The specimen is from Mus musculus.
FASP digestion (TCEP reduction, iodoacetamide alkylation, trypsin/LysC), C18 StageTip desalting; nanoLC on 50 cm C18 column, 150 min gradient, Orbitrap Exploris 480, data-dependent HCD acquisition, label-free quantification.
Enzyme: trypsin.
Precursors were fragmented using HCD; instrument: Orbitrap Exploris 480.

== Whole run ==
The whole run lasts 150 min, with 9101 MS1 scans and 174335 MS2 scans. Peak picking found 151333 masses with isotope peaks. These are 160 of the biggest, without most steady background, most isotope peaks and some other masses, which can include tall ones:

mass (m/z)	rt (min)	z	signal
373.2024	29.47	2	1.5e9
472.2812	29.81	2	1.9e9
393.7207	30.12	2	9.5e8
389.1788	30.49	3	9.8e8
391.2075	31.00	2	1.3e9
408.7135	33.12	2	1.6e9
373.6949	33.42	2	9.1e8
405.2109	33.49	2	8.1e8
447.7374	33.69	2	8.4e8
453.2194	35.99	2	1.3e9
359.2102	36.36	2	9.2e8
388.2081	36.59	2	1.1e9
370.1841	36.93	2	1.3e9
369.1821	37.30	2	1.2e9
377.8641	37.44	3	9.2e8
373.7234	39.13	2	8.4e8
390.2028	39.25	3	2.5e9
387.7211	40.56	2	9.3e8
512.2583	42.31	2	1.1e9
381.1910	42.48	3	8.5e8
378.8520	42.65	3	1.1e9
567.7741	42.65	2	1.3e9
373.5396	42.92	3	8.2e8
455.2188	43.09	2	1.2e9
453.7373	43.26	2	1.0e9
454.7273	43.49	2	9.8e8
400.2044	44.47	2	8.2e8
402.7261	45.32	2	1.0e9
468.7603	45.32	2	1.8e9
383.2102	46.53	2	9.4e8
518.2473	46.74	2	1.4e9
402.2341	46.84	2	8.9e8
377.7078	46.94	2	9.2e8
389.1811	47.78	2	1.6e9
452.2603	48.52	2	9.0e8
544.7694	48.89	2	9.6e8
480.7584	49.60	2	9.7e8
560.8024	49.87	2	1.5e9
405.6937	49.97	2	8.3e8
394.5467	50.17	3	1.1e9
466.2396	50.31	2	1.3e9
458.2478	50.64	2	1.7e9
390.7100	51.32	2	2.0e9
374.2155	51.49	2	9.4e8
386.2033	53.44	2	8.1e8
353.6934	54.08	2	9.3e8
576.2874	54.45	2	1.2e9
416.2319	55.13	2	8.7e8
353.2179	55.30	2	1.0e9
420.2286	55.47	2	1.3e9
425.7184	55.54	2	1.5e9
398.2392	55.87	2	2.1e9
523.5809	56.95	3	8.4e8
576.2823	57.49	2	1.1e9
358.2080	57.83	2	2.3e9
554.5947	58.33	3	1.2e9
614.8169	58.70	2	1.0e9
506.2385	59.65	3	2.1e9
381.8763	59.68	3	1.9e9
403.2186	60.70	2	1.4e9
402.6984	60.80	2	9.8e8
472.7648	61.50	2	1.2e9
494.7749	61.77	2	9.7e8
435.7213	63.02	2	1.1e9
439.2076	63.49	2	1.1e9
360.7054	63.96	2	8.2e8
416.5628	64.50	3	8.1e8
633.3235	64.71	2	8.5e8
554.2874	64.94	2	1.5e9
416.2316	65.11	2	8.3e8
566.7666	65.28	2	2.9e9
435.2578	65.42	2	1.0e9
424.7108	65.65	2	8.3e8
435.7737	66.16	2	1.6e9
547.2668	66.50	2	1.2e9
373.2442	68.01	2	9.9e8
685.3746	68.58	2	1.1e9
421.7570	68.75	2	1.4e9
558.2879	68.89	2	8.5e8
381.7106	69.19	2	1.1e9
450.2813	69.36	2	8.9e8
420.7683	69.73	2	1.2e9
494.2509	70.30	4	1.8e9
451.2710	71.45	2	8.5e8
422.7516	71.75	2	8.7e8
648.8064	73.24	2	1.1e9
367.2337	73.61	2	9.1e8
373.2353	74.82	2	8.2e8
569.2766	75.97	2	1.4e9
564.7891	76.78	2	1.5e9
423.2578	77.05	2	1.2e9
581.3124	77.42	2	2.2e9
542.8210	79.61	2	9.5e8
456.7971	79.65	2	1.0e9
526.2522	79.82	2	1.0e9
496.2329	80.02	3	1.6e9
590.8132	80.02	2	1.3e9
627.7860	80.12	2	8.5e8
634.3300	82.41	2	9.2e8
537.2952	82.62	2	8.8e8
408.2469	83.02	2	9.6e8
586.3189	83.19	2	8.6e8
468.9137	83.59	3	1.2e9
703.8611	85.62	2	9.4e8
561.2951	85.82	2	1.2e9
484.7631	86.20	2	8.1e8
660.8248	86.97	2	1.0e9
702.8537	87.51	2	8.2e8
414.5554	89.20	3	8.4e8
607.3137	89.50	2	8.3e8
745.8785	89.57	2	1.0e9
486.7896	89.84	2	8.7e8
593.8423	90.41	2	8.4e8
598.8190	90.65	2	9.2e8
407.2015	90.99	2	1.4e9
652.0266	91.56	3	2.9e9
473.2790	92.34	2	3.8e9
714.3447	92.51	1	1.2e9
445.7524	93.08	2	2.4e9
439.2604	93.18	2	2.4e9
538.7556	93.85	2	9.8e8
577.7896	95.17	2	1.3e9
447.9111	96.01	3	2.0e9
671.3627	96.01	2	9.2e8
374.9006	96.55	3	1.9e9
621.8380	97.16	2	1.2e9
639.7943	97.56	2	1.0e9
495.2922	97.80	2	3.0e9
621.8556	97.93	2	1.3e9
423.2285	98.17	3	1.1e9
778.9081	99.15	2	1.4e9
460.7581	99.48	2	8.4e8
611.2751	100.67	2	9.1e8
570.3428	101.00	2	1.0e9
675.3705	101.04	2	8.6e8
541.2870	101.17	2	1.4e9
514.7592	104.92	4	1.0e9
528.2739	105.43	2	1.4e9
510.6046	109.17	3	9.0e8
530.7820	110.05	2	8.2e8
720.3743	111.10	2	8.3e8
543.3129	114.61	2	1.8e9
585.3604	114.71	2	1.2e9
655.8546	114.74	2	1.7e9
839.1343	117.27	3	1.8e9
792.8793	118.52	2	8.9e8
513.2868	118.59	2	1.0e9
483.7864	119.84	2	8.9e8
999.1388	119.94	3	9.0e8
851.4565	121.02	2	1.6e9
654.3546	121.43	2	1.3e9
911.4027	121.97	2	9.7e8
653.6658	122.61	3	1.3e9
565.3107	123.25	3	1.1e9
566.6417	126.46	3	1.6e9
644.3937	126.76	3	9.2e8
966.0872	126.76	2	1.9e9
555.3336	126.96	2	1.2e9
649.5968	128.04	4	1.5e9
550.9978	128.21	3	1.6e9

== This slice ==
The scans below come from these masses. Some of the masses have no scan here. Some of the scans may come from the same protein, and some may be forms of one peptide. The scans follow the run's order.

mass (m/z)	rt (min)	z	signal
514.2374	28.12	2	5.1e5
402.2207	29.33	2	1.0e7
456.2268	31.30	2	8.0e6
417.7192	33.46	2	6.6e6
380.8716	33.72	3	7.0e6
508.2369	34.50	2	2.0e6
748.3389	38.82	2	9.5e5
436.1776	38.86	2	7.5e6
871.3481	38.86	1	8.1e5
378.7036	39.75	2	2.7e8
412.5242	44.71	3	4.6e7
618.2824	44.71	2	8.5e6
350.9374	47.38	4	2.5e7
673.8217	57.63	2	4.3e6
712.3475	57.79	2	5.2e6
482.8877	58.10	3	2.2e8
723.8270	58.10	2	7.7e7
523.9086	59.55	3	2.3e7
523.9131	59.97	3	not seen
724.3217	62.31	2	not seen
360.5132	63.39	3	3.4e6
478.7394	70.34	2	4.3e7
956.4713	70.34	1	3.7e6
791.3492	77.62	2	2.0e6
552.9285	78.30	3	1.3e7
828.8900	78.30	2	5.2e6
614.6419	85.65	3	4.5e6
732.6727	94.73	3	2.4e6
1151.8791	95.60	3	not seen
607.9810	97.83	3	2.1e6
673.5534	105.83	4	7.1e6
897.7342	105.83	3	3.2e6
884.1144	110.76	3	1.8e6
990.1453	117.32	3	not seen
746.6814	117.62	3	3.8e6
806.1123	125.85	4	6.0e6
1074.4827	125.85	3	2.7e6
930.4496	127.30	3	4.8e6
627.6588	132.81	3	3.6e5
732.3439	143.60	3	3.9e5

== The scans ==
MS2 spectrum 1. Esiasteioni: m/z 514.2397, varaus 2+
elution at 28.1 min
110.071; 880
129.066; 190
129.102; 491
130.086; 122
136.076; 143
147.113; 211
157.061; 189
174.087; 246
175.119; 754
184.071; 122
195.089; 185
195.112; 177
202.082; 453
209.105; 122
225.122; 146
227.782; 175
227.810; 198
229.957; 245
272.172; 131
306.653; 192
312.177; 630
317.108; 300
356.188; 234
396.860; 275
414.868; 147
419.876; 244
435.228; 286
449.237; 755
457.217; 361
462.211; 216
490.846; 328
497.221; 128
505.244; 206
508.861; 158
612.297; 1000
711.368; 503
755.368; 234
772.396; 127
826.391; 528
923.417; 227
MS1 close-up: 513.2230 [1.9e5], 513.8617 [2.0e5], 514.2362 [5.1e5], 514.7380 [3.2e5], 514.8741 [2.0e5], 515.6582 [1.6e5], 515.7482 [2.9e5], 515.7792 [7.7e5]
Ion assignments: y1 at 175.119, y2 at 312.177, y3 at 449.237, y4 at 612.297, y4++ at 306.653, y5 at 711.368, y5++ at 356.188, y6 at 826.391, y7++ at 457.217, b2 at 202.082, b3 at 317.108, b2-H2O at 184.071, a2 at 174.087, imm H at 110.071, imm Y at 136.076
Matches:
  NSDVYHHR (0.99)
From: Mitochondrial import receptor subunit TOM70 (Tomm70, Q9CZW5)

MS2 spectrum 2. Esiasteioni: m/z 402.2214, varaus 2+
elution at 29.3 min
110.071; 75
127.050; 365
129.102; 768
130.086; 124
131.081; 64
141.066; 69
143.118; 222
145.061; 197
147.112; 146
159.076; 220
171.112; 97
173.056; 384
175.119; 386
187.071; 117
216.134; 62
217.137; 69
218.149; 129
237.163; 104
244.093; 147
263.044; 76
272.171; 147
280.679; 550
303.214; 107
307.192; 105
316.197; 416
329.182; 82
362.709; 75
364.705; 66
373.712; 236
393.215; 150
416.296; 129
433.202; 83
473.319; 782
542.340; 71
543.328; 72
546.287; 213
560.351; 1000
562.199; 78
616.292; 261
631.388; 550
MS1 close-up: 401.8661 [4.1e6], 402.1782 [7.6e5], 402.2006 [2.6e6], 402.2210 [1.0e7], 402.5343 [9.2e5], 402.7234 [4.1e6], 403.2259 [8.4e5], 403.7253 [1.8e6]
Ion assignments: y1 at 175.119, y2 at 303.214, y3 at 416.296, y4 at 473.319, y4++ at 237.163, y5 at 560.351, y5++ at 280.679, y6 at 631.388, y6++ at 316.197, y7++ at 373.712, b2 at 173.056, b3 at 244.093, y5-H2O at 542.340, y5-NH3 at 543.328, y6-H2O++ at 307.192, y7-H2O++ at 364.705, a2 at 145.061, precursor-H2O++ at 393.215, int AS-CO at 131.081, int AS-H2O at 141.066, int GL-CO at 143.118, int AS at 159.076, int GL at 171.112, int DA at 187.071, int ASGL at 329.182
Matches:
  GDASGLKR (0.99)
From: Mitochondrial import receptor subunit TOM70 (Tomm70, Q9CZW5)

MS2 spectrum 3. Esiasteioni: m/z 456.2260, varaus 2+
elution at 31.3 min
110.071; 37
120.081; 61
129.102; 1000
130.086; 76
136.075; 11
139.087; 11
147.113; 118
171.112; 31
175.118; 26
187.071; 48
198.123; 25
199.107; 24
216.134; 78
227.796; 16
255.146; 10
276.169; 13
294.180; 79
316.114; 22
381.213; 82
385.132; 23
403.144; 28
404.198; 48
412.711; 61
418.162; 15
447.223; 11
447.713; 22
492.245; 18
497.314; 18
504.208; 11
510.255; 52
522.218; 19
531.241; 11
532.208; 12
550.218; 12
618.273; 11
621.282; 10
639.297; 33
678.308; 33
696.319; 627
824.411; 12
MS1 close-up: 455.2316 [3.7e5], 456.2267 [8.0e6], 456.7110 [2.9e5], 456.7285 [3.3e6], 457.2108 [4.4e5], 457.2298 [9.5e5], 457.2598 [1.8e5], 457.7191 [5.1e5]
Ion assignments: y1 at 147.113, y2 at 294.180, y3 at 381.213, y4 at 510.255, y5 at 639.297, y6 at 696.319, y7 at 824.411, y7++ at 412.711, b2 at 216.134, b5 at 531.241, b6 at 618.273, y1-H2O at 129.102, y1-NH3 at 130.086, y2-H2O at 276.169, y4-H2O at 492.245, y5-H2O at 621.282, y6-H2O at 678.308, y7-NH3++ at 404.198, b2-H2O at 198.123, b2-NH3 at 199.107, b3-H2O at 255.146, precursor-H2O++ at 447.223, precursor-NH3++ at 447.713, int GQ(+0.98) at 187.071, int GQ(+0.98)E at 316.114, int GQ(+0.98)ES at 403.144, imm F at 120.081
Matches:
  SKGQ(+0.98)ESFK (0.99)
From: Nucleophosmin (Npm1, Q61937)

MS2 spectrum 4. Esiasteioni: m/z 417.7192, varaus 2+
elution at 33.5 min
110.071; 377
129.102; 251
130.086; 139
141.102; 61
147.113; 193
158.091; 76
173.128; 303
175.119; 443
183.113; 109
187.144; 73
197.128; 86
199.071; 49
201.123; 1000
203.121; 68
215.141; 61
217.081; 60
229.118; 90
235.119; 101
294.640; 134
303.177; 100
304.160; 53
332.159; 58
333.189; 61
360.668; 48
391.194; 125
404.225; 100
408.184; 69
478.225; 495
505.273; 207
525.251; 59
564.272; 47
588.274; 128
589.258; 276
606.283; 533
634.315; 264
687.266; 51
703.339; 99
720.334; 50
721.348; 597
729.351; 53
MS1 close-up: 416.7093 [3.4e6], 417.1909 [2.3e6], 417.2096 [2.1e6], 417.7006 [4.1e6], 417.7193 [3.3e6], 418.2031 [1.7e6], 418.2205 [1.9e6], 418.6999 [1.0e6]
Ion assignments: y1 at 175.119, y3 at 333.189, y4 at 404.225, y5 at 505.273, y6 at 634.315, y7 at 721.348, b2 at 201.123, y1-NH3 at 158.091, y7-H2O at 703.339, b2-H2O at 183.113, a2 at 173.128, int SE-H2O at 199.071, int SE at 217.081
Matches:
  ISETAGTR (0.99)
From: NGFI-A-binding protein 2 (Nab2, Q61127)

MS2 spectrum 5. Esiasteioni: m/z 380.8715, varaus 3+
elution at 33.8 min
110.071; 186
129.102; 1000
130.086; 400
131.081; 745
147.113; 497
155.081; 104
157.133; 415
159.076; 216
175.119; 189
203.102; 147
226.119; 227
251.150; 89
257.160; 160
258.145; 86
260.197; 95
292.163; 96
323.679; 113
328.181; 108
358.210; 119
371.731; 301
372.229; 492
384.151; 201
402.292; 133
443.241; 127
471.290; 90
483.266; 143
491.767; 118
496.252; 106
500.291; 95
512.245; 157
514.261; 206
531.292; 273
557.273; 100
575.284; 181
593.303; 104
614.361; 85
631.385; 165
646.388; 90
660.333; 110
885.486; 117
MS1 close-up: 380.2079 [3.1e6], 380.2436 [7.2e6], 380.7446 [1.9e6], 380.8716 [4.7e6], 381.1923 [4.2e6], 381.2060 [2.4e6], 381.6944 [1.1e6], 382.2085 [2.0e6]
Ion assignments: y1 at 147.113, y3 at 372.229, y4 at 471.290, y9 at 885.486, y9++ at 443.241, y10++ at 491.767, y10+++ at 328.181, b2 at 159.076, y1-H2O at 129.102, y1-NH3 at 130.086, y2-H2O at 257.160, y2-NH3 at 258.145, y10-NH3++ at 483.266, a2 at 131.081, int APG at 226.119, int PGGGN(+0.98) at 384.151, int PGGGN(+0.98)K at 512.245
Matches:
  SAPGGGN(+0.98)KVPQK (0.80)
From: Nucleophosmin (Npm1, Q61937), if the peptide is right

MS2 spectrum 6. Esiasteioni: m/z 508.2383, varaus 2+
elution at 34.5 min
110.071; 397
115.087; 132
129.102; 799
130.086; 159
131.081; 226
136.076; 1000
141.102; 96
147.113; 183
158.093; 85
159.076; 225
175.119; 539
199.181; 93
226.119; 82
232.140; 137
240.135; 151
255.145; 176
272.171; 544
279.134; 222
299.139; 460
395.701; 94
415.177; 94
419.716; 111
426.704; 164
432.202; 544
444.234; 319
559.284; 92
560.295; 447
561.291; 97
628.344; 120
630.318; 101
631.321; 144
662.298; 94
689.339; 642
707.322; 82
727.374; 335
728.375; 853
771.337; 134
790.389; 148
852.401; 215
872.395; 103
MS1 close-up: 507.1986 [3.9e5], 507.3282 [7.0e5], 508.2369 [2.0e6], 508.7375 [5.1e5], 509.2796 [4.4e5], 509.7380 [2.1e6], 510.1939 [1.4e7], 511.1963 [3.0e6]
Ion assignments: y1 at 175.119, y3 at 432.202, y4 at 560.295, y5 at 689.339, y6 at 852.401, y6++ at 426.704, y1-NH3 at 158.093, y3-NH3 at 415.177, a2 at 299.139, imm Y at 136.076
Matches:
  YYEKPC(+57.02)R (0.99)
From: Small ribosomal subunit protein bS21m (Mrps21, P58059)

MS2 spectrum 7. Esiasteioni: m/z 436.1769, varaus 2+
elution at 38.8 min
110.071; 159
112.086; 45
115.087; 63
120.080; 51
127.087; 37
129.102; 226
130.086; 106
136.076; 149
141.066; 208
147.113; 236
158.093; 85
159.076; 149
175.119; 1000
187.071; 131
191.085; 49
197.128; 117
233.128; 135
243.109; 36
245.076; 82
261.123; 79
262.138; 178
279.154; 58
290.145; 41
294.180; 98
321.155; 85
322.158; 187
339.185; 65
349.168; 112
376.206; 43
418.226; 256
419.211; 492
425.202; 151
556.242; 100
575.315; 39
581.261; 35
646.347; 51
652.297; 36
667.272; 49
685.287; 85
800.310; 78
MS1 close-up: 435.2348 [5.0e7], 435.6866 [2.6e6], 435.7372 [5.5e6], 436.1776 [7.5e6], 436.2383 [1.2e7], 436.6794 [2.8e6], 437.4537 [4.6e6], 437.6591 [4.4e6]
Ion assignments: y1 at 147.113, y2 at 262.138, y3 at 425.202, y4 at 556.242, y5 at 685.287, y6 at 800.310, b2 at 187.071, y1-H2O at 129.102, y1-NH3 at 130.086, y5-H2O at 667.272, a2 at 159.076, imm Y at 136.076
Matches:
  ADEMYDK (0.99)
From: Mitochondrial import receptor subunit TOM70 (Tomm70, Q9CZW5)

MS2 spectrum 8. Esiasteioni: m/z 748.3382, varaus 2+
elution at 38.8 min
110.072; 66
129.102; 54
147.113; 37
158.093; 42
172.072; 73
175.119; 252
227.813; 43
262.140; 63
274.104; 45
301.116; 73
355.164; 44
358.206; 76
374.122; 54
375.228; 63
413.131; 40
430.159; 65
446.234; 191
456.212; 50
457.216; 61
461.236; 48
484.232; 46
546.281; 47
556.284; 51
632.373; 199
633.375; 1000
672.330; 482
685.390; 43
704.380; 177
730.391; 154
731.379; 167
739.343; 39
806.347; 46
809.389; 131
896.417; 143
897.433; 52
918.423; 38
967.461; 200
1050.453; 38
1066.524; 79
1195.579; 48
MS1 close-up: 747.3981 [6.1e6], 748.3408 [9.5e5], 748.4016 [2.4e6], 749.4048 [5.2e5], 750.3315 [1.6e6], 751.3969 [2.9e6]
Ion assignments: y1 at 175.119, y4 at 446.234, y6 at 672.330, y7 at 809.389, y8 at 896.417, y9 at 967.461, y9++ at 484.232, y10 at 1066.524, y11 at 1195.579, b2 at 172.072, b3 at 301.116, b4 at 430.159, b10 at 1050.453, y1-NH3 at 158.093, b4-NH3 at 413.131, b8-H2O at 806.347, precursor-H2O++ at 739.343, imm H at 110.072
Matches:
  GNEEVASHPEPSSR (0.99)
From: Ribosomal biogenesis protein LAS1L (Las1l, A2BE28)

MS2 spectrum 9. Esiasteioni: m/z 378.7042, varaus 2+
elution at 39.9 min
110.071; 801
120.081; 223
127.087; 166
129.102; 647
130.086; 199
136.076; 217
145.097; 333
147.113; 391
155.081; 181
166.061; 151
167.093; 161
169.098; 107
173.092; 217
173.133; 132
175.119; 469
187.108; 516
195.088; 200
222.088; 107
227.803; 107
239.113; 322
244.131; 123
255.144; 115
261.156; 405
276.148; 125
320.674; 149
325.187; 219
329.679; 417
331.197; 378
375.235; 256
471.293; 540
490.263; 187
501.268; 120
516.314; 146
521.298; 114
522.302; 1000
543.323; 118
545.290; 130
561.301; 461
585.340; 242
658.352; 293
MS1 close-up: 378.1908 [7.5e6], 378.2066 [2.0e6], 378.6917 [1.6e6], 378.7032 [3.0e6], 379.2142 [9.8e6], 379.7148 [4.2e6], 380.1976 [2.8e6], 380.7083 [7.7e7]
Ion assignments: none made
Matches: unknown

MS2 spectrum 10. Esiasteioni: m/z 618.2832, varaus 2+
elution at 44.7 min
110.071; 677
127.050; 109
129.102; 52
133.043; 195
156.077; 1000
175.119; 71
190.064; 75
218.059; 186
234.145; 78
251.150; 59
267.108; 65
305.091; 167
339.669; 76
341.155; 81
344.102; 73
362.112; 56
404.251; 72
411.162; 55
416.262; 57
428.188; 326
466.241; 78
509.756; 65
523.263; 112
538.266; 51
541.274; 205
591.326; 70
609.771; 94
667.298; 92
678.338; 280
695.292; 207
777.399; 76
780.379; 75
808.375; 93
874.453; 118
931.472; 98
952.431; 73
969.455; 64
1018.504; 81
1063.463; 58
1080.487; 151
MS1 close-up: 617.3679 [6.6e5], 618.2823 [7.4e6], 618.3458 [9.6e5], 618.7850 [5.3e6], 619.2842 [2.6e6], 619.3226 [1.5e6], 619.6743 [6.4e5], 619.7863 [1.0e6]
Ion assignments: y1 at 156.077, y3 at 341.155, y4 at 428.188, y5 at 541.274, y6++ at 339.669, y7 at 777.399, y8 at 874.453, y9 at 931.472, y9++ at 466.241, y10 at 1018.504, y10++ at 509.756, y11++ at 538.266, b2 at 218.059, b3 at 305.091, b4 at 362.112, b7 at 695.292, b8 at 808.375, b10 at 952.431, b11 at 1080.487, y2-NH3 at 267.108, y4-NH3 at 411.162, y5-H2O at 523.263, b4-H2O at 344.102, b11-NH3 at 1063.463, a1 at 133.043, a2 at 190.064, a7 at 667.298, a8 at 780.379, precursor-NH3++ at 609.771, int HI at 251.150, int PVHISG at 591.326, imm H at 110.071
Matches:
  C(+57.02)GSGPVHISGQH (0.99)
From: Nucleophosmin (Npm1, Q61937)

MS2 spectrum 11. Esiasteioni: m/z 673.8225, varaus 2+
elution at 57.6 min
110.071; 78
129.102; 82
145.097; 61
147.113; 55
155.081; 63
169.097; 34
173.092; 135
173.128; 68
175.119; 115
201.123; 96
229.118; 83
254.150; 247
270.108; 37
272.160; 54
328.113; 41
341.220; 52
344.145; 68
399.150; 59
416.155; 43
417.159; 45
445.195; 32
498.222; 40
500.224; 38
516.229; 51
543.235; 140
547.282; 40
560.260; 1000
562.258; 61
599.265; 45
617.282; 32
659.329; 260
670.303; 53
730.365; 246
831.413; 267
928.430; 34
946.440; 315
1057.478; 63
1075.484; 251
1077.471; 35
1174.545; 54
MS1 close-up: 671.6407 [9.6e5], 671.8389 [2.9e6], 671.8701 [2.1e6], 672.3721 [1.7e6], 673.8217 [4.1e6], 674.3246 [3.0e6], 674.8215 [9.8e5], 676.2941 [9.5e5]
Ion assignments: y1 at 175.119, y5 at 560.260, y6 at 659.329, y7 at 730.365, y8 at 831.413, y9 at 946.440, y10 at 1075.484, y11 at 1174.545, b2 at 173.092, b3 at 272.160, b5 at 516.229, b6 at 617.282, y4-H2O at 445.195, y5-NH3 at 543.235, y9-H2O at 928.430, y10-H2O at 1057.478, b2-H2O at 155.081, b3-H2O at 254.150, b5-H2O at 498.222, b6-H2O at 599.265, b7-H2O at 670.303, a2 at 145.097, int PA at 169.097, int TV-CO at 173.128, int TV at 201.123, int VE at 229.118, int VED at 344.145, int EDTA at 417.159
Matches:
  ATVEDTAVPAGC(+57.02)R (0.99)
From: N-acetylglucosamine-1-phosphodiester alpha-N-acetylglucosaminidase (Nagpa, Q8BJ48)

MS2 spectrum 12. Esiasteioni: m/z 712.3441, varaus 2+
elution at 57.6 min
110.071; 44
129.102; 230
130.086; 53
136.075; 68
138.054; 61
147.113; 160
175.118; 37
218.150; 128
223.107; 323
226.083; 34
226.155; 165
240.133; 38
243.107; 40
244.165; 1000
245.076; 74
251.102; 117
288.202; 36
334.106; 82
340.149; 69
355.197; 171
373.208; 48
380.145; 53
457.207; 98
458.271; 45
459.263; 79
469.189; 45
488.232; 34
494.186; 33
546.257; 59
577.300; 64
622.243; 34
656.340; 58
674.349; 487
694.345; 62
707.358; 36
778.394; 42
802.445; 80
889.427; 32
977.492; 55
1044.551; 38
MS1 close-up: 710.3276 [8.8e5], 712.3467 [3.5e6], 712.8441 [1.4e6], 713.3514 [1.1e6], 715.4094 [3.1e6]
Ion assignments: y1 at 147.113, y2 at 218.150, y5 at 577.300, y6 at 674.349, y7 at 802.445, y9 at 1044.551, b2 at 251.102, b3 at 380.145, b4 at 494.186, b5 at 622.243, b9++ at 546.257, y1-H2O at 129.102, y1-NH3 at 130.086, y6-H2O at 656.340, a2 at 223.107, int PPFD at 457.207, imm Y at 136.075
Matches:
  SYENQKPPFDAK (0.99)
From: NADPH--cytochrome P450 reductase (Por, P37040)

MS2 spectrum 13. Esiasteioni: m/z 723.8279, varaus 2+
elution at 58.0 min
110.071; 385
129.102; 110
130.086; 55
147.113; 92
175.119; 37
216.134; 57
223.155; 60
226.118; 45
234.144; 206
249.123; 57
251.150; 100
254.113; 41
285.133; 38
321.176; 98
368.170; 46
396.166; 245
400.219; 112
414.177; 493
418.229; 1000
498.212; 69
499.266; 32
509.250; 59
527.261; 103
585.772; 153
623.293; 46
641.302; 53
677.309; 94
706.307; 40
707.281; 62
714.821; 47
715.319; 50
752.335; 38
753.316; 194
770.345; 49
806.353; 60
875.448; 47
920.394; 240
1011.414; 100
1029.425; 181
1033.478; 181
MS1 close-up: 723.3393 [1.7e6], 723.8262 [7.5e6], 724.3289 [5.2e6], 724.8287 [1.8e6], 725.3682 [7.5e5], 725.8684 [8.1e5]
Ion assignments: y1 at 147.113, y2 at 234.144, y3 at 321.176, y4 at 418.229, y7 at 677.309, y8 at 806.353, y9 at 920.394, y10 at 1033.478, y11++ at 585.772, b3 at 414.177, b4 at 527.261, b5 at 641.302, b6 at 770.345, b9 at 1029.425, y1-H2O at 129.102, y1-NH3 at 130.086, y2-H2O at 216.134, y4-H2O at 400.219, b3-H2O at 396.166, b4-H2O at 509.250, b5-H2O at 623.293, b6-H2O at 752.335, b6-NH3 at 753.316, b9-H2O at 1011.414, a2 at 249.123, a4 at 499.266, precursor-H2O++ at 714.821, precursor-NH3++ at 715.319, int HL-CO at 223.155, int HL at 251.150, int FH at 285.133, imm H at 110.071
Matches:
  EFHLNESGDPSSK (0.99)
From: Protein SET (Set, Q9EQU5)

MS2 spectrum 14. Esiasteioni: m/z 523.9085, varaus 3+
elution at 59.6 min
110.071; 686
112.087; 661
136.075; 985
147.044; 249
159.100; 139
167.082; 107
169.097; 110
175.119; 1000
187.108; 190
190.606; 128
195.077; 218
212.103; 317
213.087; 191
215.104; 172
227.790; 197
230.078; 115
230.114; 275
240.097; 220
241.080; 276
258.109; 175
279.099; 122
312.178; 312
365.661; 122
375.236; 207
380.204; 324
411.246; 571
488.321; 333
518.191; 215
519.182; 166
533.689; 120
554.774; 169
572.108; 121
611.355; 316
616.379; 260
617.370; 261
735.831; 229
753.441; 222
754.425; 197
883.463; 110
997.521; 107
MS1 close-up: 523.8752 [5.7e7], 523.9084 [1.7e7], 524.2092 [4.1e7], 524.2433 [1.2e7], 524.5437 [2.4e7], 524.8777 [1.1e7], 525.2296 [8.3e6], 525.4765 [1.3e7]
Ion assignments: y1 at 175.119, y3 at 375.236, y4 at 488.321, y5 at 617.370, y6 at 754.425, y7 at 883.463, y8 at 997.521, y12++ at 735.831, b2 at 215.104, y9-H2O++ at 554.774, a2 at 187.108, imm H at 110.071, imm R-NH3 at 112.087
Matches:
  VDNDENEHQ(+0.98)LSLR (0.80)
  VDNDEN(+0.98)EHQLSLR (0.10)
Same sequence; the site is what is uncertain.
From: Nucleophosmin (Npm1, Q61937)

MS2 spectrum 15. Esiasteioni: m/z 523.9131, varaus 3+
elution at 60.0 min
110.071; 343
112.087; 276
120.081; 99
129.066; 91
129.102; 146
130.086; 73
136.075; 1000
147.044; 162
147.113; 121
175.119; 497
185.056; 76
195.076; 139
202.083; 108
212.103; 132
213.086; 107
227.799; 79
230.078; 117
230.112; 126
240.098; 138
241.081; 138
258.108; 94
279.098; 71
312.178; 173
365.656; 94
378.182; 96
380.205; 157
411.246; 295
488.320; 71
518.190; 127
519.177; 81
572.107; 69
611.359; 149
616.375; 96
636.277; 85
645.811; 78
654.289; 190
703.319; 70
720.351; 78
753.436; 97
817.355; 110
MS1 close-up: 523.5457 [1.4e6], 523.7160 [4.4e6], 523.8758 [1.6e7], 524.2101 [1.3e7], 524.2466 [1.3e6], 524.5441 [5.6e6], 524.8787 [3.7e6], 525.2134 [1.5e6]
Ion assignments: y1 at 175.119, y4 at 488.320, y5 at 616.375, y6 at 753.436, imm H at 110.071, imm R-NH3 at 112.087
Matches:
  VDNDENEHQLSLR selected as M+1 (0.60)
  VDNDEN(+0.98)EHQLSLR (0.05)
  VDN(+0.98)DENEHQLSLR (0.05)
From: Nucleophosmin (Npm1, Q61937), if the peptide is right

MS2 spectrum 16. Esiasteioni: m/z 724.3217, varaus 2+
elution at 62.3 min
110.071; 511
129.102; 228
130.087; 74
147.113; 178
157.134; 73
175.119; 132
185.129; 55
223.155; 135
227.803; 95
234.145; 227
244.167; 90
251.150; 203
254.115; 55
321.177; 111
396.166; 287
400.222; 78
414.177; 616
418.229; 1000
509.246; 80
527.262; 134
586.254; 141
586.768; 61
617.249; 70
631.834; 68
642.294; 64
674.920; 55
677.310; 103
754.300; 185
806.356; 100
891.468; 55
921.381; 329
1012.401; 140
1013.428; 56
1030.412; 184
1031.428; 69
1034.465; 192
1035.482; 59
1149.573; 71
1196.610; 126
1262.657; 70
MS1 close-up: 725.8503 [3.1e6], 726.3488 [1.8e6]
Against scan 13, the neutral mass is about 0.99 Da heavier. The peaks in common include scan 13's b3, b4, y1, y2, y3, y4, y7 and y8. Shifted by that mass: that scan's b5 to 642.294, b9 to 1030.412, y9 to 921.381, y10 to 1034.465.
Ion assignments: y1 at 147.113, y2 at 234.145, y3 at 321.177, y4 at 418.229, y7 at 677.310, y8 at 806.356, y9 at 921.381, y10 at 1034.465, b3 at 414.177, b4 at 527.262, b5 at 642.294, b9 at 1030.412, y1-H2O at 129.102, y1-NH3 at 130.087, y4-H2O at 400.222, b3-H2O at 396.166, b4-H2O at 509.246, b6-NH3 at 754.300, b9-H2O at 1012.401, int HL-CO at 223.155, int HL at 251.150, imm H at 110.071
Matches:
  EFHLN(+0.98)ESGDPSSK (0.99)
From: Protein SET (Set, Q9EQU5)

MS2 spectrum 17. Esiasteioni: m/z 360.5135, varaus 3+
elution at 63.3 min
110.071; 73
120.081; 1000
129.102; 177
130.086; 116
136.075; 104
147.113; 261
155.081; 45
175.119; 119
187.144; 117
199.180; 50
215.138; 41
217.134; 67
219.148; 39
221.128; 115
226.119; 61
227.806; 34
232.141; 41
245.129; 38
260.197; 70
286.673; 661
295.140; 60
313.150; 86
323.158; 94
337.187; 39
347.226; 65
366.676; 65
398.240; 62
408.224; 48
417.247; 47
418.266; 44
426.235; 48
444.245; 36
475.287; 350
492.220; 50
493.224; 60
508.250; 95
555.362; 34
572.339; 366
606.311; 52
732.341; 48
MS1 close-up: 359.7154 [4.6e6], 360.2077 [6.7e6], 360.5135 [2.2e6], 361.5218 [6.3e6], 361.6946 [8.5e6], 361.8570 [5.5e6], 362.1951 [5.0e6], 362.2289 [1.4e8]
Ion assignments: y1 at 175.119, y2 at 232.141, y4 at 508.250, y5++ at 323.158, y6 at 732.341, y6++ at 366.676, a2 at 221.128, imm H at 110.071, imm F at 120.081
Matches:
  TFVSHFEGR (0.99)
From: N-acetylglucosamine-1-phosphodiester alpha-N-acetylglucosaminidase (Nagpa, Q8BJ48)
Likely interfering peptide: FPGASLK (2+), giving y1 at 147.113, b2 at 245.129, y2 at 260.197, y3 at 347.226, y4 at 418.266, y5 at 475.287, y6 at 572.339

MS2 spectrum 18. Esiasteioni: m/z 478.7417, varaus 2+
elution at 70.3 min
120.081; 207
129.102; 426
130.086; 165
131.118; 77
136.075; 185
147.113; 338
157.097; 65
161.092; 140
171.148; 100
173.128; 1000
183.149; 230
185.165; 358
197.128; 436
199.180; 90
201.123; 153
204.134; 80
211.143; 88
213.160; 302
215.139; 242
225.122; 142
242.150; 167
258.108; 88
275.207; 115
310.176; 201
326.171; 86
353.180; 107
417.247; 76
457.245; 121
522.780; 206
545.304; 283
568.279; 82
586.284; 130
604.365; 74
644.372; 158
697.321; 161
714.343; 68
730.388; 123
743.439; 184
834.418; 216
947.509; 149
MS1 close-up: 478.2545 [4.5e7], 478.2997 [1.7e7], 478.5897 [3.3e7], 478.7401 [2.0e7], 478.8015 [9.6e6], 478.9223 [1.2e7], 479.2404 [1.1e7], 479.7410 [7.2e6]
Ion assignments: y1 at 147.113, y2 at 310.176, y3 at 457.245, y4 at 586.284, y5 at 714.343, y1-H2O at 129.102, y1-NH3 at 130.086, y4-H2O at 568.279, y5-NH3 at 697.321, b2-H2O at 225.122, b3-H2O at 353.180, a2 at 215.139, imm F at 120.081, imm Y at 136.075
Matches:
  ELQEFYK (0.98)
From: CD9 antigen (Cd9, P40240)
Likely interfering peptide: LVVVGAGGVGK (2+), giving y2 at 204.134, b2 at 213.160, y5 at 417.247, y7 at 545.304, y8 at 644.372, y9 at 743.439

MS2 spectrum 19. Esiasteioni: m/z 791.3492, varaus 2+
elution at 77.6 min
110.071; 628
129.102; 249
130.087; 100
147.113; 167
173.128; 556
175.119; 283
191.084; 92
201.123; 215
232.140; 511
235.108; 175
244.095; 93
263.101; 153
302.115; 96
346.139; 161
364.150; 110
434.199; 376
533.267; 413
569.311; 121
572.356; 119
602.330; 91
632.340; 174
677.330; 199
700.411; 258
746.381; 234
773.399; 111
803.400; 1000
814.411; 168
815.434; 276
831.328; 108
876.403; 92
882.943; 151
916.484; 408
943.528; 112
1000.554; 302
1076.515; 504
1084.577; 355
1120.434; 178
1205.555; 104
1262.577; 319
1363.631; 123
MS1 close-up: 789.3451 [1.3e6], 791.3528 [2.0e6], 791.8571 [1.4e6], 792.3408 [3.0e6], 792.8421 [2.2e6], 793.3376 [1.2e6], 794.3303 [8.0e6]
Ion assignments: y1 at 175.119, y2 at 232.140, y4 at 434.199, y5 at 533.267, y6 at 632.340, y7 at 746.381, y8 at 803.400, y9 at 916.484, y10 at 1076.515, y11 at 1205.555, y12 at 1262.577, y13 at 1363.631, b3-H2O at 302.115, a2 at 191.084
Matches:
  MSTGEC(+57.02)LGNVVSDGR (0.99)
From: N-acetylglucosamine-1-phosphodiester alpha-N-acetylglucosaminidase (Nagpa, Q8BJ48)

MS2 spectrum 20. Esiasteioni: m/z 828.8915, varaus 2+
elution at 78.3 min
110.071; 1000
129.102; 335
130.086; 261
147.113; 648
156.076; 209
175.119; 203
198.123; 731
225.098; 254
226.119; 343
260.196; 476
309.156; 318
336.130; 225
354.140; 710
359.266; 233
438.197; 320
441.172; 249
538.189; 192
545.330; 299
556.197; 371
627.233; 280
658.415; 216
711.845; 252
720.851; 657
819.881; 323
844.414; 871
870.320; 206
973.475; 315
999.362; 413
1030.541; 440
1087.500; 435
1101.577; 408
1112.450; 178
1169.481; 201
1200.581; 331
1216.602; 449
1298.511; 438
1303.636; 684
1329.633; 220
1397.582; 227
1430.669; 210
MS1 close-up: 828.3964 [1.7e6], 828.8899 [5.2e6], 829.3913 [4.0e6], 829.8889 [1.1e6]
Ion assignments: y1 at 147.113, y2 at 260.196, y3 at 359.266, y5 at 545.330, y6 at 658.415, y10 at 1030.541, y11 at 1101.577, y12 at 1216.602, y13 at 1303.636, y14++ at 720.851, b3 at 354.140, b4 at 441.172, b5 at 556.197, b6 at 627.233, b9 at 870.320, b10 at 999.362, b11 at 1112.450, b13 at 1298.511, b14 at 1397.582, y1-H2O at 129.102, y1-NH3 at 130.086, y14-H2O++ at 711.845, b3-H2O at 336.130, b5-H2O at 538.189, precursor-H2O++ at 819.881, int HS at 225.098, imm H at 110.071
Matches:
  TDHSDAGADELGEVIK (0.99)
From: Protein SET (Set, Q9EQU5)

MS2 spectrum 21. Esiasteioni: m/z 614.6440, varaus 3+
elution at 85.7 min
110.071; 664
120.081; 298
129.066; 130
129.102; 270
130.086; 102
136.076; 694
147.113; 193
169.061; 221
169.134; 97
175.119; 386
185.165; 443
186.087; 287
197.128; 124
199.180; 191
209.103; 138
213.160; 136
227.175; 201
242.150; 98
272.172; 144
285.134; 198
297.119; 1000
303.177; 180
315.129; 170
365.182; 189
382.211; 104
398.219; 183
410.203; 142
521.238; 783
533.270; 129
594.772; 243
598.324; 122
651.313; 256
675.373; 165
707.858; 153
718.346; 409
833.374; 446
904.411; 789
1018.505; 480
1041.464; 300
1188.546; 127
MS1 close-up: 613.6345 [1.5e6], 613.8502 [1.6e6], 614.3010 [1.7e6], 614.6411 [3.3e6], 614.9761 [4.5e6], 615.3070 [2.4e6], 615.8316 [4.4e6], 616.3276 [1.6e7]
Ion assignments: y1 at 175.119, y2 at 303.177, y4 at 533.270, y6 at 718.346, y7 at 833.374, y8 at 904.411, y9 at 1041.464, y9++ at 521.238, y10 at 1188.546, y10++ at 594.772, y11++ at 651.313, y12++ at 707.858, b3 at 315.129, b2-H2O at 169.061, b3-H2O at 297.119, b4-H2O at 410.203, int GQ at 186.087, int LI-CO at 199.180, int HA at 209.103, int LI at 227.175, int QL at 242.150, int FH at 285.134, int LFH at 398.219, imm H at 110.071, imm F at 120.081
Matches:
  EGQLILFHADGQTEQR (0.99)
From: N-acetylglucosamine-1-phosphodiester alpha-N-acetylglucosaminidase (Nagpa, Q8BJ48)

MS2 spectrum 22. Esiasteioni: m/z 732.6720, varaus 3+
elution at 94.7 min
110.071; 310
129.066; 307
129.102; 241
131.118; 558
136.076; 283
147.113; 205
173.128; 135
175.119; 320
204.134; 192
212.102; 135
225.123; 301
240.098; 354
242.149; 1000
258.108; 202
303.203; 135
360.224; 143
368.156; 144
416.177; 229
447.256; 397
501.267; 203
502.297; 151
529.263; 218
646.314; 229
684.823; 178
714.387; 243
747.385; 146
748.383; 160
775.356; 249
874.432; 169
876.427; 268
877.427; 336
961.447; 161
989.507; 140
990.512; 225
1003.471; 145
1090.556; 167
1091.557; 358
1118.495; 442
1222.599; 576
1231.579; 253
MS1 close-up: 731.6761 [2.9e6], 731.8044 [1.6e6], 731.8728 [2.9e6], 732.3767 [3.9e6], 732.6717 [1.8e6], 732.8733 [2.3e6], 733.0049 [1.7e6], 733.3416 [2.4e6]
Ion assignments: y1 at 175.119, y5 at 646.314, y6 at 775.356, y7 at 874.432, y8 at 1003.471, y9 at 1118.495, y10 at 1231.579, y11++ at 684.823, b2 at 258.108, y16-NH3++ at 961.447, b2-H2O at 240.098, b3-H2O at 368.156, imm H at 110.071
Matches:
  EQQEAIEHIDEVQ(+0.98)NEIDR (0.98)
From: Protein SET (Set, Q9EQU5)

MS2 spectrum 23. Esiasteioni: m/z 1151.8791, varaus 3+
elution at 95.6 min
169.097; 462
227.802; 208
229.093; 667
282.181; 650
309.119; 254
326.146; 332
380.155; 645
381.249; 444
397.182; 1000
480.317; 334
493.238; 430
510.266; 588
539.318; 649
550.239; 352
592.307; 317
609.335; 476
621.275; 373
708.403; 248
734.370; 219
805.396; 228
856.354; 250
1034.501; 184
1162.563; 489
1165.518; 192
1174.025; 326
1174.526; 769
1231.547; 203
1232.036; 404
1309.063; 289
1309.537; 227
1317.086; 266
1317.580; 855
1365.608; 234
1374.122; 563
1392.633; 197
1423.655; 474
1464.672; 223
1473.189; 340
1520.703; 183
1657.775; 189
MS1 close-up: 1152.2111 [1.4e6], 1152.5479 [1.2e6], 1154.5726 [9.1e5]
Ion assignments: y4 at 550.239, y5 at 621.275, y7 at 805.396, y9 at 1034.501, y11 at 1162.563, y21++ at 1174.025, y22++ at 1231.547, b2 at 229.093, b3 at 326.146, b4 at 397.182, b5 at 510.266, b6 at 609.335, b7 at 708.403, y21-NH3++ at 1165.518, y28-NH3++ at 1520.703, b3-NH3 at 309.119, b4-NH3 at 380.155, b5-NH3 at 493.238, b6-NH3 at 592.307, int PA at 169.097, int PAI at 282.181, int PAIV at 381.249, int PAIVV at 480.317, y21++ isotope at 1174.526
Matches:
  NNPAIVVIGNN(+0.98)GQINYDHQNDGATQALASC(+57.02)QR (0.60)
  NNPAIVVIGNNGQINYDHQN(+0.98)DGATQALASC(+57.02)QR (0.15)
Same sequence; the site is what is uncertain.
From: Protein ERGIC-53 (Lman1, Q9D0F3), if the peptide is right

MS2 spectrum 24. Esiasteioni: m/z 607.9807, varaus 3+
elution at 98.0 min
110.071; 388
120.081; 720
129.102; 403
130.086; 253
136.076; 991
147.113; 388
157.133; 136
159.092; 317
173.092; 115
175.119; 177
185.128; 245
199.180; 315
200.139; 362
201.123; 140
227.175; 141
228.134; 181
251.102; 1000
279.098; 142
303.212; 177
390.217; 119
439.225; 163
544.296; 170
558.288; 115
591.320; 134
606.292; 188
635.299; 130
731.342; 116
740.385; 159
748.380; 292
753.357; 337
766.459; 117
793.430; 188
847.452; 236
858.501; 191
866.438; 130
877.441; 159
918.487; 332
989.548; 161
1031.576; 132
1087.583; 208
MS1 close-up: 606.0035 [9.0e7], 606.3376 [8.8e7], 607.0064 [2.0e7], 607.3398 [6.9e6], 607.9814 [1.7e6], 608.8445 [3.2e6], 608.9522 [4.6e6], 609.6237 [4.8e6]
Ion assignments: y1 at 147.113, y5 at 606.292, y6 at 753.357, y7 at 866.438, b7 at 793.430, y1-H2O at 129.102, y1-NH3 at 130.086, imm F at 120.081, imm Y at 136.076
Matches:
  SPLRPQNYLFGC(+57.02)ELK (0.90)
From: Nucleophosmin (Npm1, Q61937)

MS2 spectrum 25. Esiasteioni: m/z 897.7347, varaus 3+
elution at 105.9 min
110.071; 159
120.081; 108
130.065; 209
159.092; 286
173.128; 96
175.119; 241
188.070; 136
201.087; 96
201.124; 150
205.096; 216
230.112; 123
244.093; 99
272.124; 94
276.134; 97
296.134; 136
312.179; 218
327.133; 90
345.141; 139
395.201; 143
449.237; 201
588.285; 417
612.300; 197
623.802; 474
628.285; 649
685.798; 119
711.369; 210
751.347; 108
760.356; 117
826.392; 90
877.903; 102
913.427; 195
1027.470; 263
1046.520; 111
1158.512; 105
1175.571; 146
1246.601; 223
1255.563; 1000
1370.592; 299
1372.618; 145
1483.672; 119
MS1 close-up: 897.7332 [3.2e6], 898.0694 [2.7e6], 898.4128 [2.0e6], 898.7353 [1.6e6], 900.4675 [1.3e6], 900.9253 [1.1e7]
Against scan 1, the neutral mass is about 1663.72 Da heavier. Shared peaks include that scan's y1, y2, y3, y4, y5 and y6.
Ion assignments: y1 at 175.119, y2 at 312.179, y3 at 449.237, y4 at 612.300, y5 at 711.369, y6 at 826.392, y7 at 913.427, y8 at 1027.470, y9 at 1158.512, y10 at 1255.563, y10++ at 628.285, y11 at 1370.592, y11++ at 685.798, y12 at 1483.672, y15++ at 877.903, b2 at 201.124, a2 at 173.128, int AE at 201.087, int TQ at 230.112, int QD at 244.093, int AAE at 272.124, int TQD-H2O at 327.133, int TQD at 345.141, imm H at 110.071, imm F at 120.081
Matches:
  LSTQDFNMAAEIDPMNSDVYHHR (0.99)
From: Mitochondrial import receptor subunit TOM70 (Tomm70, Q9CZW5)

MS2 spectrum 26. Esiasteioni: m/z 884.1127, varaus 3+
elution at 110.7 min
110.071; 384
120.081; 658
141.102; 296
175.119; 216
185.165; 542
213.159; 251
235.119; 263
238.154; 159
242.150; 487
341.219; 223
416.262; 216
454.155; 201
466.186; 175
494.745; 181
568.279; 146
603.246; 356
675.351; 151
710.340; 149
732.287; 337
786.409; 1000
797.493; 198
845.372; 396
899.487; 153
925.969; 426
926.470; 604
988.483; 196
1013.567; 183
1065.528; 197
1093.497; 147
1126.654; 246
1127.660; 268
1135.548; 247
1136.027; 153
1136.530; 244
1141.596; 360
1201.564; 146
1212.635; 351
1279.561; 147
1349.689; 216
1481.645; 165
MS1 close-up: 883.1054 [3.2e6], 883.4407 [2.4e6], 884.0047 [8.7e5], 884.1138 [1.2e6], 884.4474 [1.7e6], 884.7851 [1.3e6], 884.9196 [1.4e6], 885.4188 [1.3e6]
Ion assignments: y1 at 175.119, y3 at 416.262, y7 at 786.409, y8 at 899.487, y11 at 1141.596, y12 at 1212.635, y13 at 1349.689, y13++ at 675.351, y17++ at 925.969, b2 at 213.159, b3 at 341.219, a2 at 185.165, int QI at 242.150, int PFWAHA at 710.340, imm H at 110.071, imm F at 120.081, y17++ isotope at 926.470
Matches:
  LVQSDGTVPFWAHAGNAIPSADQIR (0.90)
From: Protein ERGIC-53 (Lman1, Q9D0F3)

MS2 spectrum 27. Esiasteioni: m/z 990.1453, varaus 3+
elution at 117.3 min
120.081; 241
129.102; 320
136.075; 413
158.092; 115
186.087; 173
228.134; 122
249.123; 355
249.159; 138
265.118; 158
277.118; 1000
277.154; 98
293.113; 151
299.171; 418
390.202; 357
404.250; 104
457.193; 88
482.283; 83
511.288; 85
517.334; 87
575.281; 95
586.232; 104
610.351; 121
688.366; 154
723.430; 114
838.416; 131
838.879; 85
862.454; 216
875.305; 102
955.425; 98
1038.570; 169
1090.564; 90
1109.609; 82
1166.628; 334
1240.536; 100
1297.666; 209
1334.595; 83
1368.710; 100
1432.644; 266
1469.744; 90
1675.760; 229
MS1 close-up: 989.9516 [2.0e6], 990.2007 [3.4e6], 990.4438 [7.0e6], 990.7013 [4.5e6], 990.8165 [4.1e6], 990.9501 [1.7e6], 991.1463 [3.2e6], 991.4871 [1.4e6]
Ion assignments: y4 at 482.283, y6 at 723.430, y9 at 1038.570, y10 at 1109.609, y11 at 1166.628, y12 at 1297.666, y13 at 1368.710, y14 at 1469.744, b5 at 511.288, b6 at 610.351, y1-NH3 at 158.092, b12-H2O at 1240.536, int LQG at 299.171
Matches:
  VPQSVVDDEDSSLQTAMGASLDLQGLHR (0.90)
From: ATP-dependent RNA helicase DDX54 (Ddx54, Q8K4L0)
Likely interfering peptide: FEIINAIYEPTEEEC(+57.02)EWKPDEEDEVSEELKEK (4+), giving b2 at 277.118, b3 at 390.202, y3 at 404.250, y4 at 517.334, b6 at 688.366, y7 at 862.454, y9 at 1090.564, y14 at 1675.760

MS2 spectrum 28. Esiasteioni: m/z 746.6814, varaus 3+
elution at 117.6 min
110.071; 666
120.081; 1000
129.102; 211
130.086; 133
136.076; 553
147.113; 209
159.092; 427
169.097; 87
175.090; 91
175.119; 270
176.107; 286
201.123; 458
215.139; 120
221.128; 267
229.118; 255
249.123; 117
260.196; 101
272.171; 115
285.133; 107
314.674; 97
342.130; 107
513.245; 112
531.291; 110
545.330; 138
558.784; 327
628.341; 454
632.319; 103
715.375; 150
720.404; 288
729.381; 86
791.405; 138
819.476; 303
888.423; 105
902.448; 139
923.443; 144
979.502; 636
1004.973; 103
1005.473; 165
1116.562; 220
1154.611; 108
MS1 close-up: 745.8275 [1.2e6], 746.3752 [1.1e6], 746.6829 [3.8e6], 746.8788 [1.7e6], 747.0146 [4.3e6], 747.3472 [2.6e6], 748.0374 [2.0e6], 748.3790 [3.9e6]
Compared with scan 20, this peptide measures about 581.25 Da heavier. Shared peaks include scan 20's y1, y2 and y5.
Ion assignments: y1 at 147.113, y2 at 260.196, y5 at 545.330, b2 at 249.123, y1-H2O at 129.102, y1-NH3 at 130.086, a2 at 221.128, imm H at 110.071, imm F at 120.081, imm W at 159.092
Matches:
  FTWFTDHSDAGADELGEVIK (0.60)
From: Protein SET (Set, Q9EQU5), if the peptide is right

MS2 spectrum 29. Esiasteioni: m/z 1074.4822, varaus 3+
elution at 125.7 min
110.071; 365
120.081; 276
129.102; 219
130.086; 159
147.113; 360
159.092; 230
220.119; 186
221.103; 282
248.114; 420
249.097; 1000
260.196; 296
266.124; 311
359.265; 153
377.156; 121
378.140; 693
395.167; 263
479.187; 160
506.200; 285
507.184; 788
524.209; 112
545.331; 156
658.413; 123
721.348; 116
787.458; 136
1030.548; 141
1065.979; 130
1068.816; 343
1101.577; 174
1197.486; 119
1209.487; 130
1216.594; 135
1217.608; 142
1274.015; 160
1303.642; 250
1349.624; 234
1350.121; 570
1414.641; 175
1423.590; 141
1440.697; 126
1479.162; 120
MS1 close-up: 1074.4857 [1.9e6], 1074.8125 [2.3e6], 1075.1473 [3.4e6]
Relative to scan 20, this peptide measures about 1564.66 Da heavier. Recurring here: that scan's y2, y3, y5, y6, y10, y11, y12 and y13.
Ion assignments: y1 at 147.113, y2 at 260.196, y3 at 359.265, y5 at 545.331, y6 at 658.413, y7 at 787.458, y10 at 1030.548, y11 at 1101.577, y12 at 1216.594, y13 at 1303.642, y14 at 1440.697, y24++ at 1349.624, b2 at 266.124, b3 at 395.167, b4 at 524.209, y1-H2O at 129.102, y1-NH3 at 130.086, b2-H2O at 248.114, b2-NH3 at 249.097, b3-H2O at 377.156, b3-NH3 at 378.140, b4-H2O at 506.200, b4-NH3 at 507.184, b21-NH3++ at 1209.487, b22-NH3++ at 1274.015, b25-NH3++ at 1423.590, precursor-NH3+++ at 1068.816, imm H at 110.071, imm F at 120.081, imm W at 159.092, y12 isotope at 1217.608, y24++ isotope at 1350.121
Matches:
  QHEEPESFFTWFTDHSDAGADELGEVIK (0.99)
From: Protein SET (Set, Q9EQU5)

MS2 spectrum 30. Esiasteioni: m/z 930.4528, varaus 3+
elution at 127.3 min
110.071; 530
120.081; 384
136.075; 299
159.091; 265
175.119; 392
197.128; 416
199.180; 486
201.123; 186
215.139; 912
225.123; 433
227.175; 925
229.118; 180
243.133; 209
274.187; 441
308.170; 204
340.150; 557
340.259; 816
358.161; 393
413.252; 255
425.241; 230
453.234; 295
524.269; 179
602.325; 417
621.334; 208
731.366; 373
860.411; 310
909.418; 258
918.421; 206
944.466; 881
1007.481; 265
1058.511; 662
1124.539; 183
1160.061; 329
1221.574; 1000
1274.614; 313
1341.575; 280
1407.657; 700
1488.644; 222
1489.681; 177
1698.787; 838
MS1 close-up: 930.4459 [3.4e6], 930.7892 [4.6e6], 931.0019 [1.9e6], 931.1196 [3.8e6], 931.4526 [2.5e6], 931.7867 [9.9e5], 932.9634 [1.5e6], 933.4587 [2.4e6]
Ion assignments: y1 at 175.119, y5 at 602.325, y6 at 731.366, y7 at 860.411, y8 at 1007.481, y11 at 1341.575, y12 at 1488.644, y14 at 1698.787, y15++ at 918.421, y19++ at 1124.539, y20++ at 1160.061, b2 at 243.133, b3 at 358.161, y15-H2O++ at 909.418, b2-H2O at 225.123, b3-H2O at 340.150, b4-H2O at 453.234, b5-H2O at 524.269, a2 at 215.139, int LD-CO at 201.123, int LD at 229.118, int GLH at 308.170, imm H at 110.071, imm F at 120.081
Matches:
  ELDLAELGLHPLFSSC(+57.02)FEEGELQR (0.99)
From: ATP-dependent RNA helicase DDX54 (Ddx54, Q8K4L0)

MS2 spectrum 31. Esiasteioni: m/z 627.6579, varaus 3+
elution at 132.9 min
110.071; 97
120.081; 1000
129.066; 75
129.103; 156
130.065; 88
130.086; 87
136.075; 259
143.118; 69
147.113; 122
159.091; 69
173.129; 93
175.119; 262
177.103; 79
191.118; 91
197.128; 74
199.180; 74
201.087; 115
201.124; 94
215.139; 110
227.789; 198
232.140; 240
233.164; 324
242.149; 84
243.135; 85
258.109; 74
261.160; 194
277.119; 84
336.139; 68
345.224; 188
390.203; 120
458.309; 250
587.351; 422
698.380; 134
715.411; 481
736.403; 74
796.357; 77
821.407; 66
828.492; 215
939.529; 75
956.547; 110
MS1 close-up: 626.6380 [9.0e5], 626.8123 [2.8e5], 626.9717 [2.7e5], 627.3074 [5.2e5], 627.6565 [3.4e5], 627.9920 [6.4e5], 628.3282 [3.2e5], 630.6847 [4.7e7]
Ion assignments: y1 at 175.119, y2 at 232.140, y3 at 345.224, y4 at 458.309, y5 at 587.351, y6 at 715.411, y7 at 828.492, y8 at 956.547, b2 at 261.160, b3 at 390.203, y6-NH3 at 698.380, y8-NH3 at 939.529, a2 at 233.164, int AE at 201.087, int EI-CO at 215.139, int QL at 242.149, int EI at 243.135, int EQ at 258.109, int FE at 277.119, int MGF at 336.139, imm F at 120.081
Matches:
  LFEMGFAEQLQEIIGR (0.99)
From: ATP-dependent RNA helicase DDX54 (Ddx54, Q8K4L0)

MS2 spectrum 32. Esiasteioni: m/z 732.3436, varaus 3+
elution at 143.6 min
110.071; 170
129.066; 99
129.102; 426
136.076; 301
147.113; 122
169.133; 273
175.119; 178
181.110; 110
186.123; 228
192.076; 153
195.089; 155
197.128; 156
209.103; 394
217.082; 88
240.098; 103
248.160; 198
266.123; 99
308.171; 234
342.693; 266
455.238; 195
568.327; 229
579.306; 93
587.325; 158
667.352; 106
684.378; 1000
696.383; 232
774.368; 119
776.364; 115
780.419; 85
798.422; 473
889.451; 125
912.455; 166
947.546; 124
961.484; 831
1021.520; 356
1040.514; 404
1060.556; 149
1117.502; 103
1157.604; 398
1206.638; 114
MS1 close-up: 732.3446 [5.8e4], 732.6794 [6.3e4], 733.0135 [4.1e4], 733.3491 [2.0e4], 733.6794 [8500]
Compared with scan 22, this peptide measures about 0.99 Da lighter. Recurring here: that scan's y1. Moved by the same mass: that scan's y6 to 774.368, y9 to 1117.502.
Ion assignments: y1 at 175.119, y6 at 774.368, y9 at 1117.502, b2-H2O at 240.098, imm H at 110.071
Matches:
  EQQEAIEHIDEVQNEIDR (0.60)
From: Protein SET (Set, Q9EQU5), if the peptide is right

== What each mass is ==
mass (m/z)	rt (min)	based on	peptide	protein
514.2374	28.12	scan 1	NSDVYHHR	Tomm70
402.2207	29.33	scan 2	GDASGLKR	Tomm70
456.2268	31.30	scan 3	SKGQ(+0.98)ESFK	Npm1
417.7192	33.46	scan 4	ISETAGTR	Nab2
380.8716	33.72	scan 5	SAPGGGN(+0.98)KVPQK (uncertain)	Npm1, if the peptide is right
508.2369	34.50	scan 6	YYEKPC(+57.02)R	Mrps21
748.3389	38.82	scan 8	GNEEVASHPEPSSR	Las1l
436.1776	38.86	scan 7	ADEMYDK	Tomm70
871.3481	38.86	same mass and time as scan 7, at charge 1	ADEMYDK	Tomm70
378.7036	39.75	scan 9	unknown	-
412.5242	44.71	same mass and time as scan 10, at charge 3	C(+57.02)GSGPVHISGQH	Npm1
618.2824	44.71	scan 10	C(+57.02)GSGPVHISGQH	Npm1
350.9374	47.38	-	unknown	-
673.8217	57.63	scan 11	ATVEDTAVPAGC(+57.02)R	Nagpa
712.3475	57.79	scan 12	SYENQKPPFDAK	Por
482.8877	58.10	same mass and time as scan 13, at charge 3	EFHLNESGDPSSK	Set
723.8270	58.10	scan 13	EFHLNESGDPSSK	Set
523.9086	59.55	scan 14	VDNDENEHQ(+0.98)LSLR (site uncertain)	Npm1
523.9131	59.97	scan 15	VDNDENEHQLSLR selected as M+1 (uncertain)	Npm1, if the peptide is right
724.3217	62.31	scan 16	EFHLN(+0.98)ESGDPSSK	Set
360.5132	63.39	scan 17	TFVSHFEGR	Nagpa
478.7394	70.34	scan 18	ELQEFYK	Cd9
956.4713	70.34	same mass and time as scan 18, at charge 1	ELQEFYK	Cd9
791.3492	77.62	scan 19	MSTGEC(+57.02)LGNVVSDGR	Nagpa
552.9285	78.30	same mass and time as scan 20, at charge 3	TDHSDAGADELGEVIK	Set
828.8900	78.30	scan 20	TDHSDAGADELGEVIK	Set
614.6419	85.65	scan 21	EGQLILFHADGQTEQR	Nagpa
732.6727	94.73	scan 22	EQQEAIEHIDEVQ(+0.98)NEIDR	Set
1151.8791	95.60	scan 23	NNPAIVVIGNN(+0.98)GQINYDHQNDGATQALASC(+57.02)QR (uncertain)	Lman1, if the peptide is right
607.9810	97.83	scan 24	SPLRPQNYLFGC(+57.02)ELK	Npm1
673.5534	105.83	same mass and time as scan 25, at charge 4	LSTQDFNMAAEIDPMNSDVYHHR	Tomm70
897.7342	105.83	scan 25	LSTQDFNMAAEIDPMNSDVYHHR	Tomm70
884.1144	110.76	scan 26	LVQSDGTVPFWAHAGNAIPSADQIR	Lman1
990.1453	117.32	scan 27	VPQSVVDDEDSSLQTAMGASLDLQGLHR	Ddx54
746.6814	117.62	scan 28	FTWFTDHSDAGADELGEVIK (uncertain)	Set, if the peptide is right
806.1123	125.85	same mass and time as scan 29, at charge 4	QHEEPESFFTWFTDHSDAGADELGEVIK	Set
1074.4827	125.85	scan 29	QHEEPESFFTWFTDHSDAGADELGEVIK	Set
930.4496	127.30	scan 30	ELDLAELGLHPLFSSC(+57.02)FEEGELQR	Ddx54
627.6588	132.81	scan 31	LFEMGFAEQLQEIIGR	Ddx54
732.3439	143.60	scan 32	EQQEAIEHIDEVQNEIDR (uncertain)	Set, if the peptide is right

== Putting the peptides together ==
- Scans 1, 2, 7 and 25: 4 peptides of Mitochondrial import receptor subunit TOM70 (Tomm70, Q9CZW5). These scans cover residues 75-82, 388-410 and 498-504 of its 611 residues.
- Scans 3, 10, 14 and 24: 4 peptides of Nucleophosmin (Npm1, Q61937). These scans cover residues 10-24, 33-45, 104-115 and 220-227 of its 292 residues. Scans 5 and 15 may belong here too.
- Scans 11, 17, 19 and 21: 4 peptides of N-acetylglucosamine-1-phosphodiester alpha-N-acetylglucosaminidase (Nagpa, Q8BJ48). These scans cover residues 81-89, 122-134, 144-158 and 249-264 of its 517 residues.
- Scans 13, 16, 20, 22 and 29: 4 peptides of Protein SET (Set, Q9EQU5). These scans cover residues 39-56, 154-166 and 194-221 of its 289 residues. Scans 28 and 32 may belong here too.
- Scans 27, 30 and 31: 3 peptides of ATP-dependent RNA helicase DDX54 (Ddx54, Q8K4L0). These scans cover residues 251-266, 484-511 and 537-560 of its 874 residues.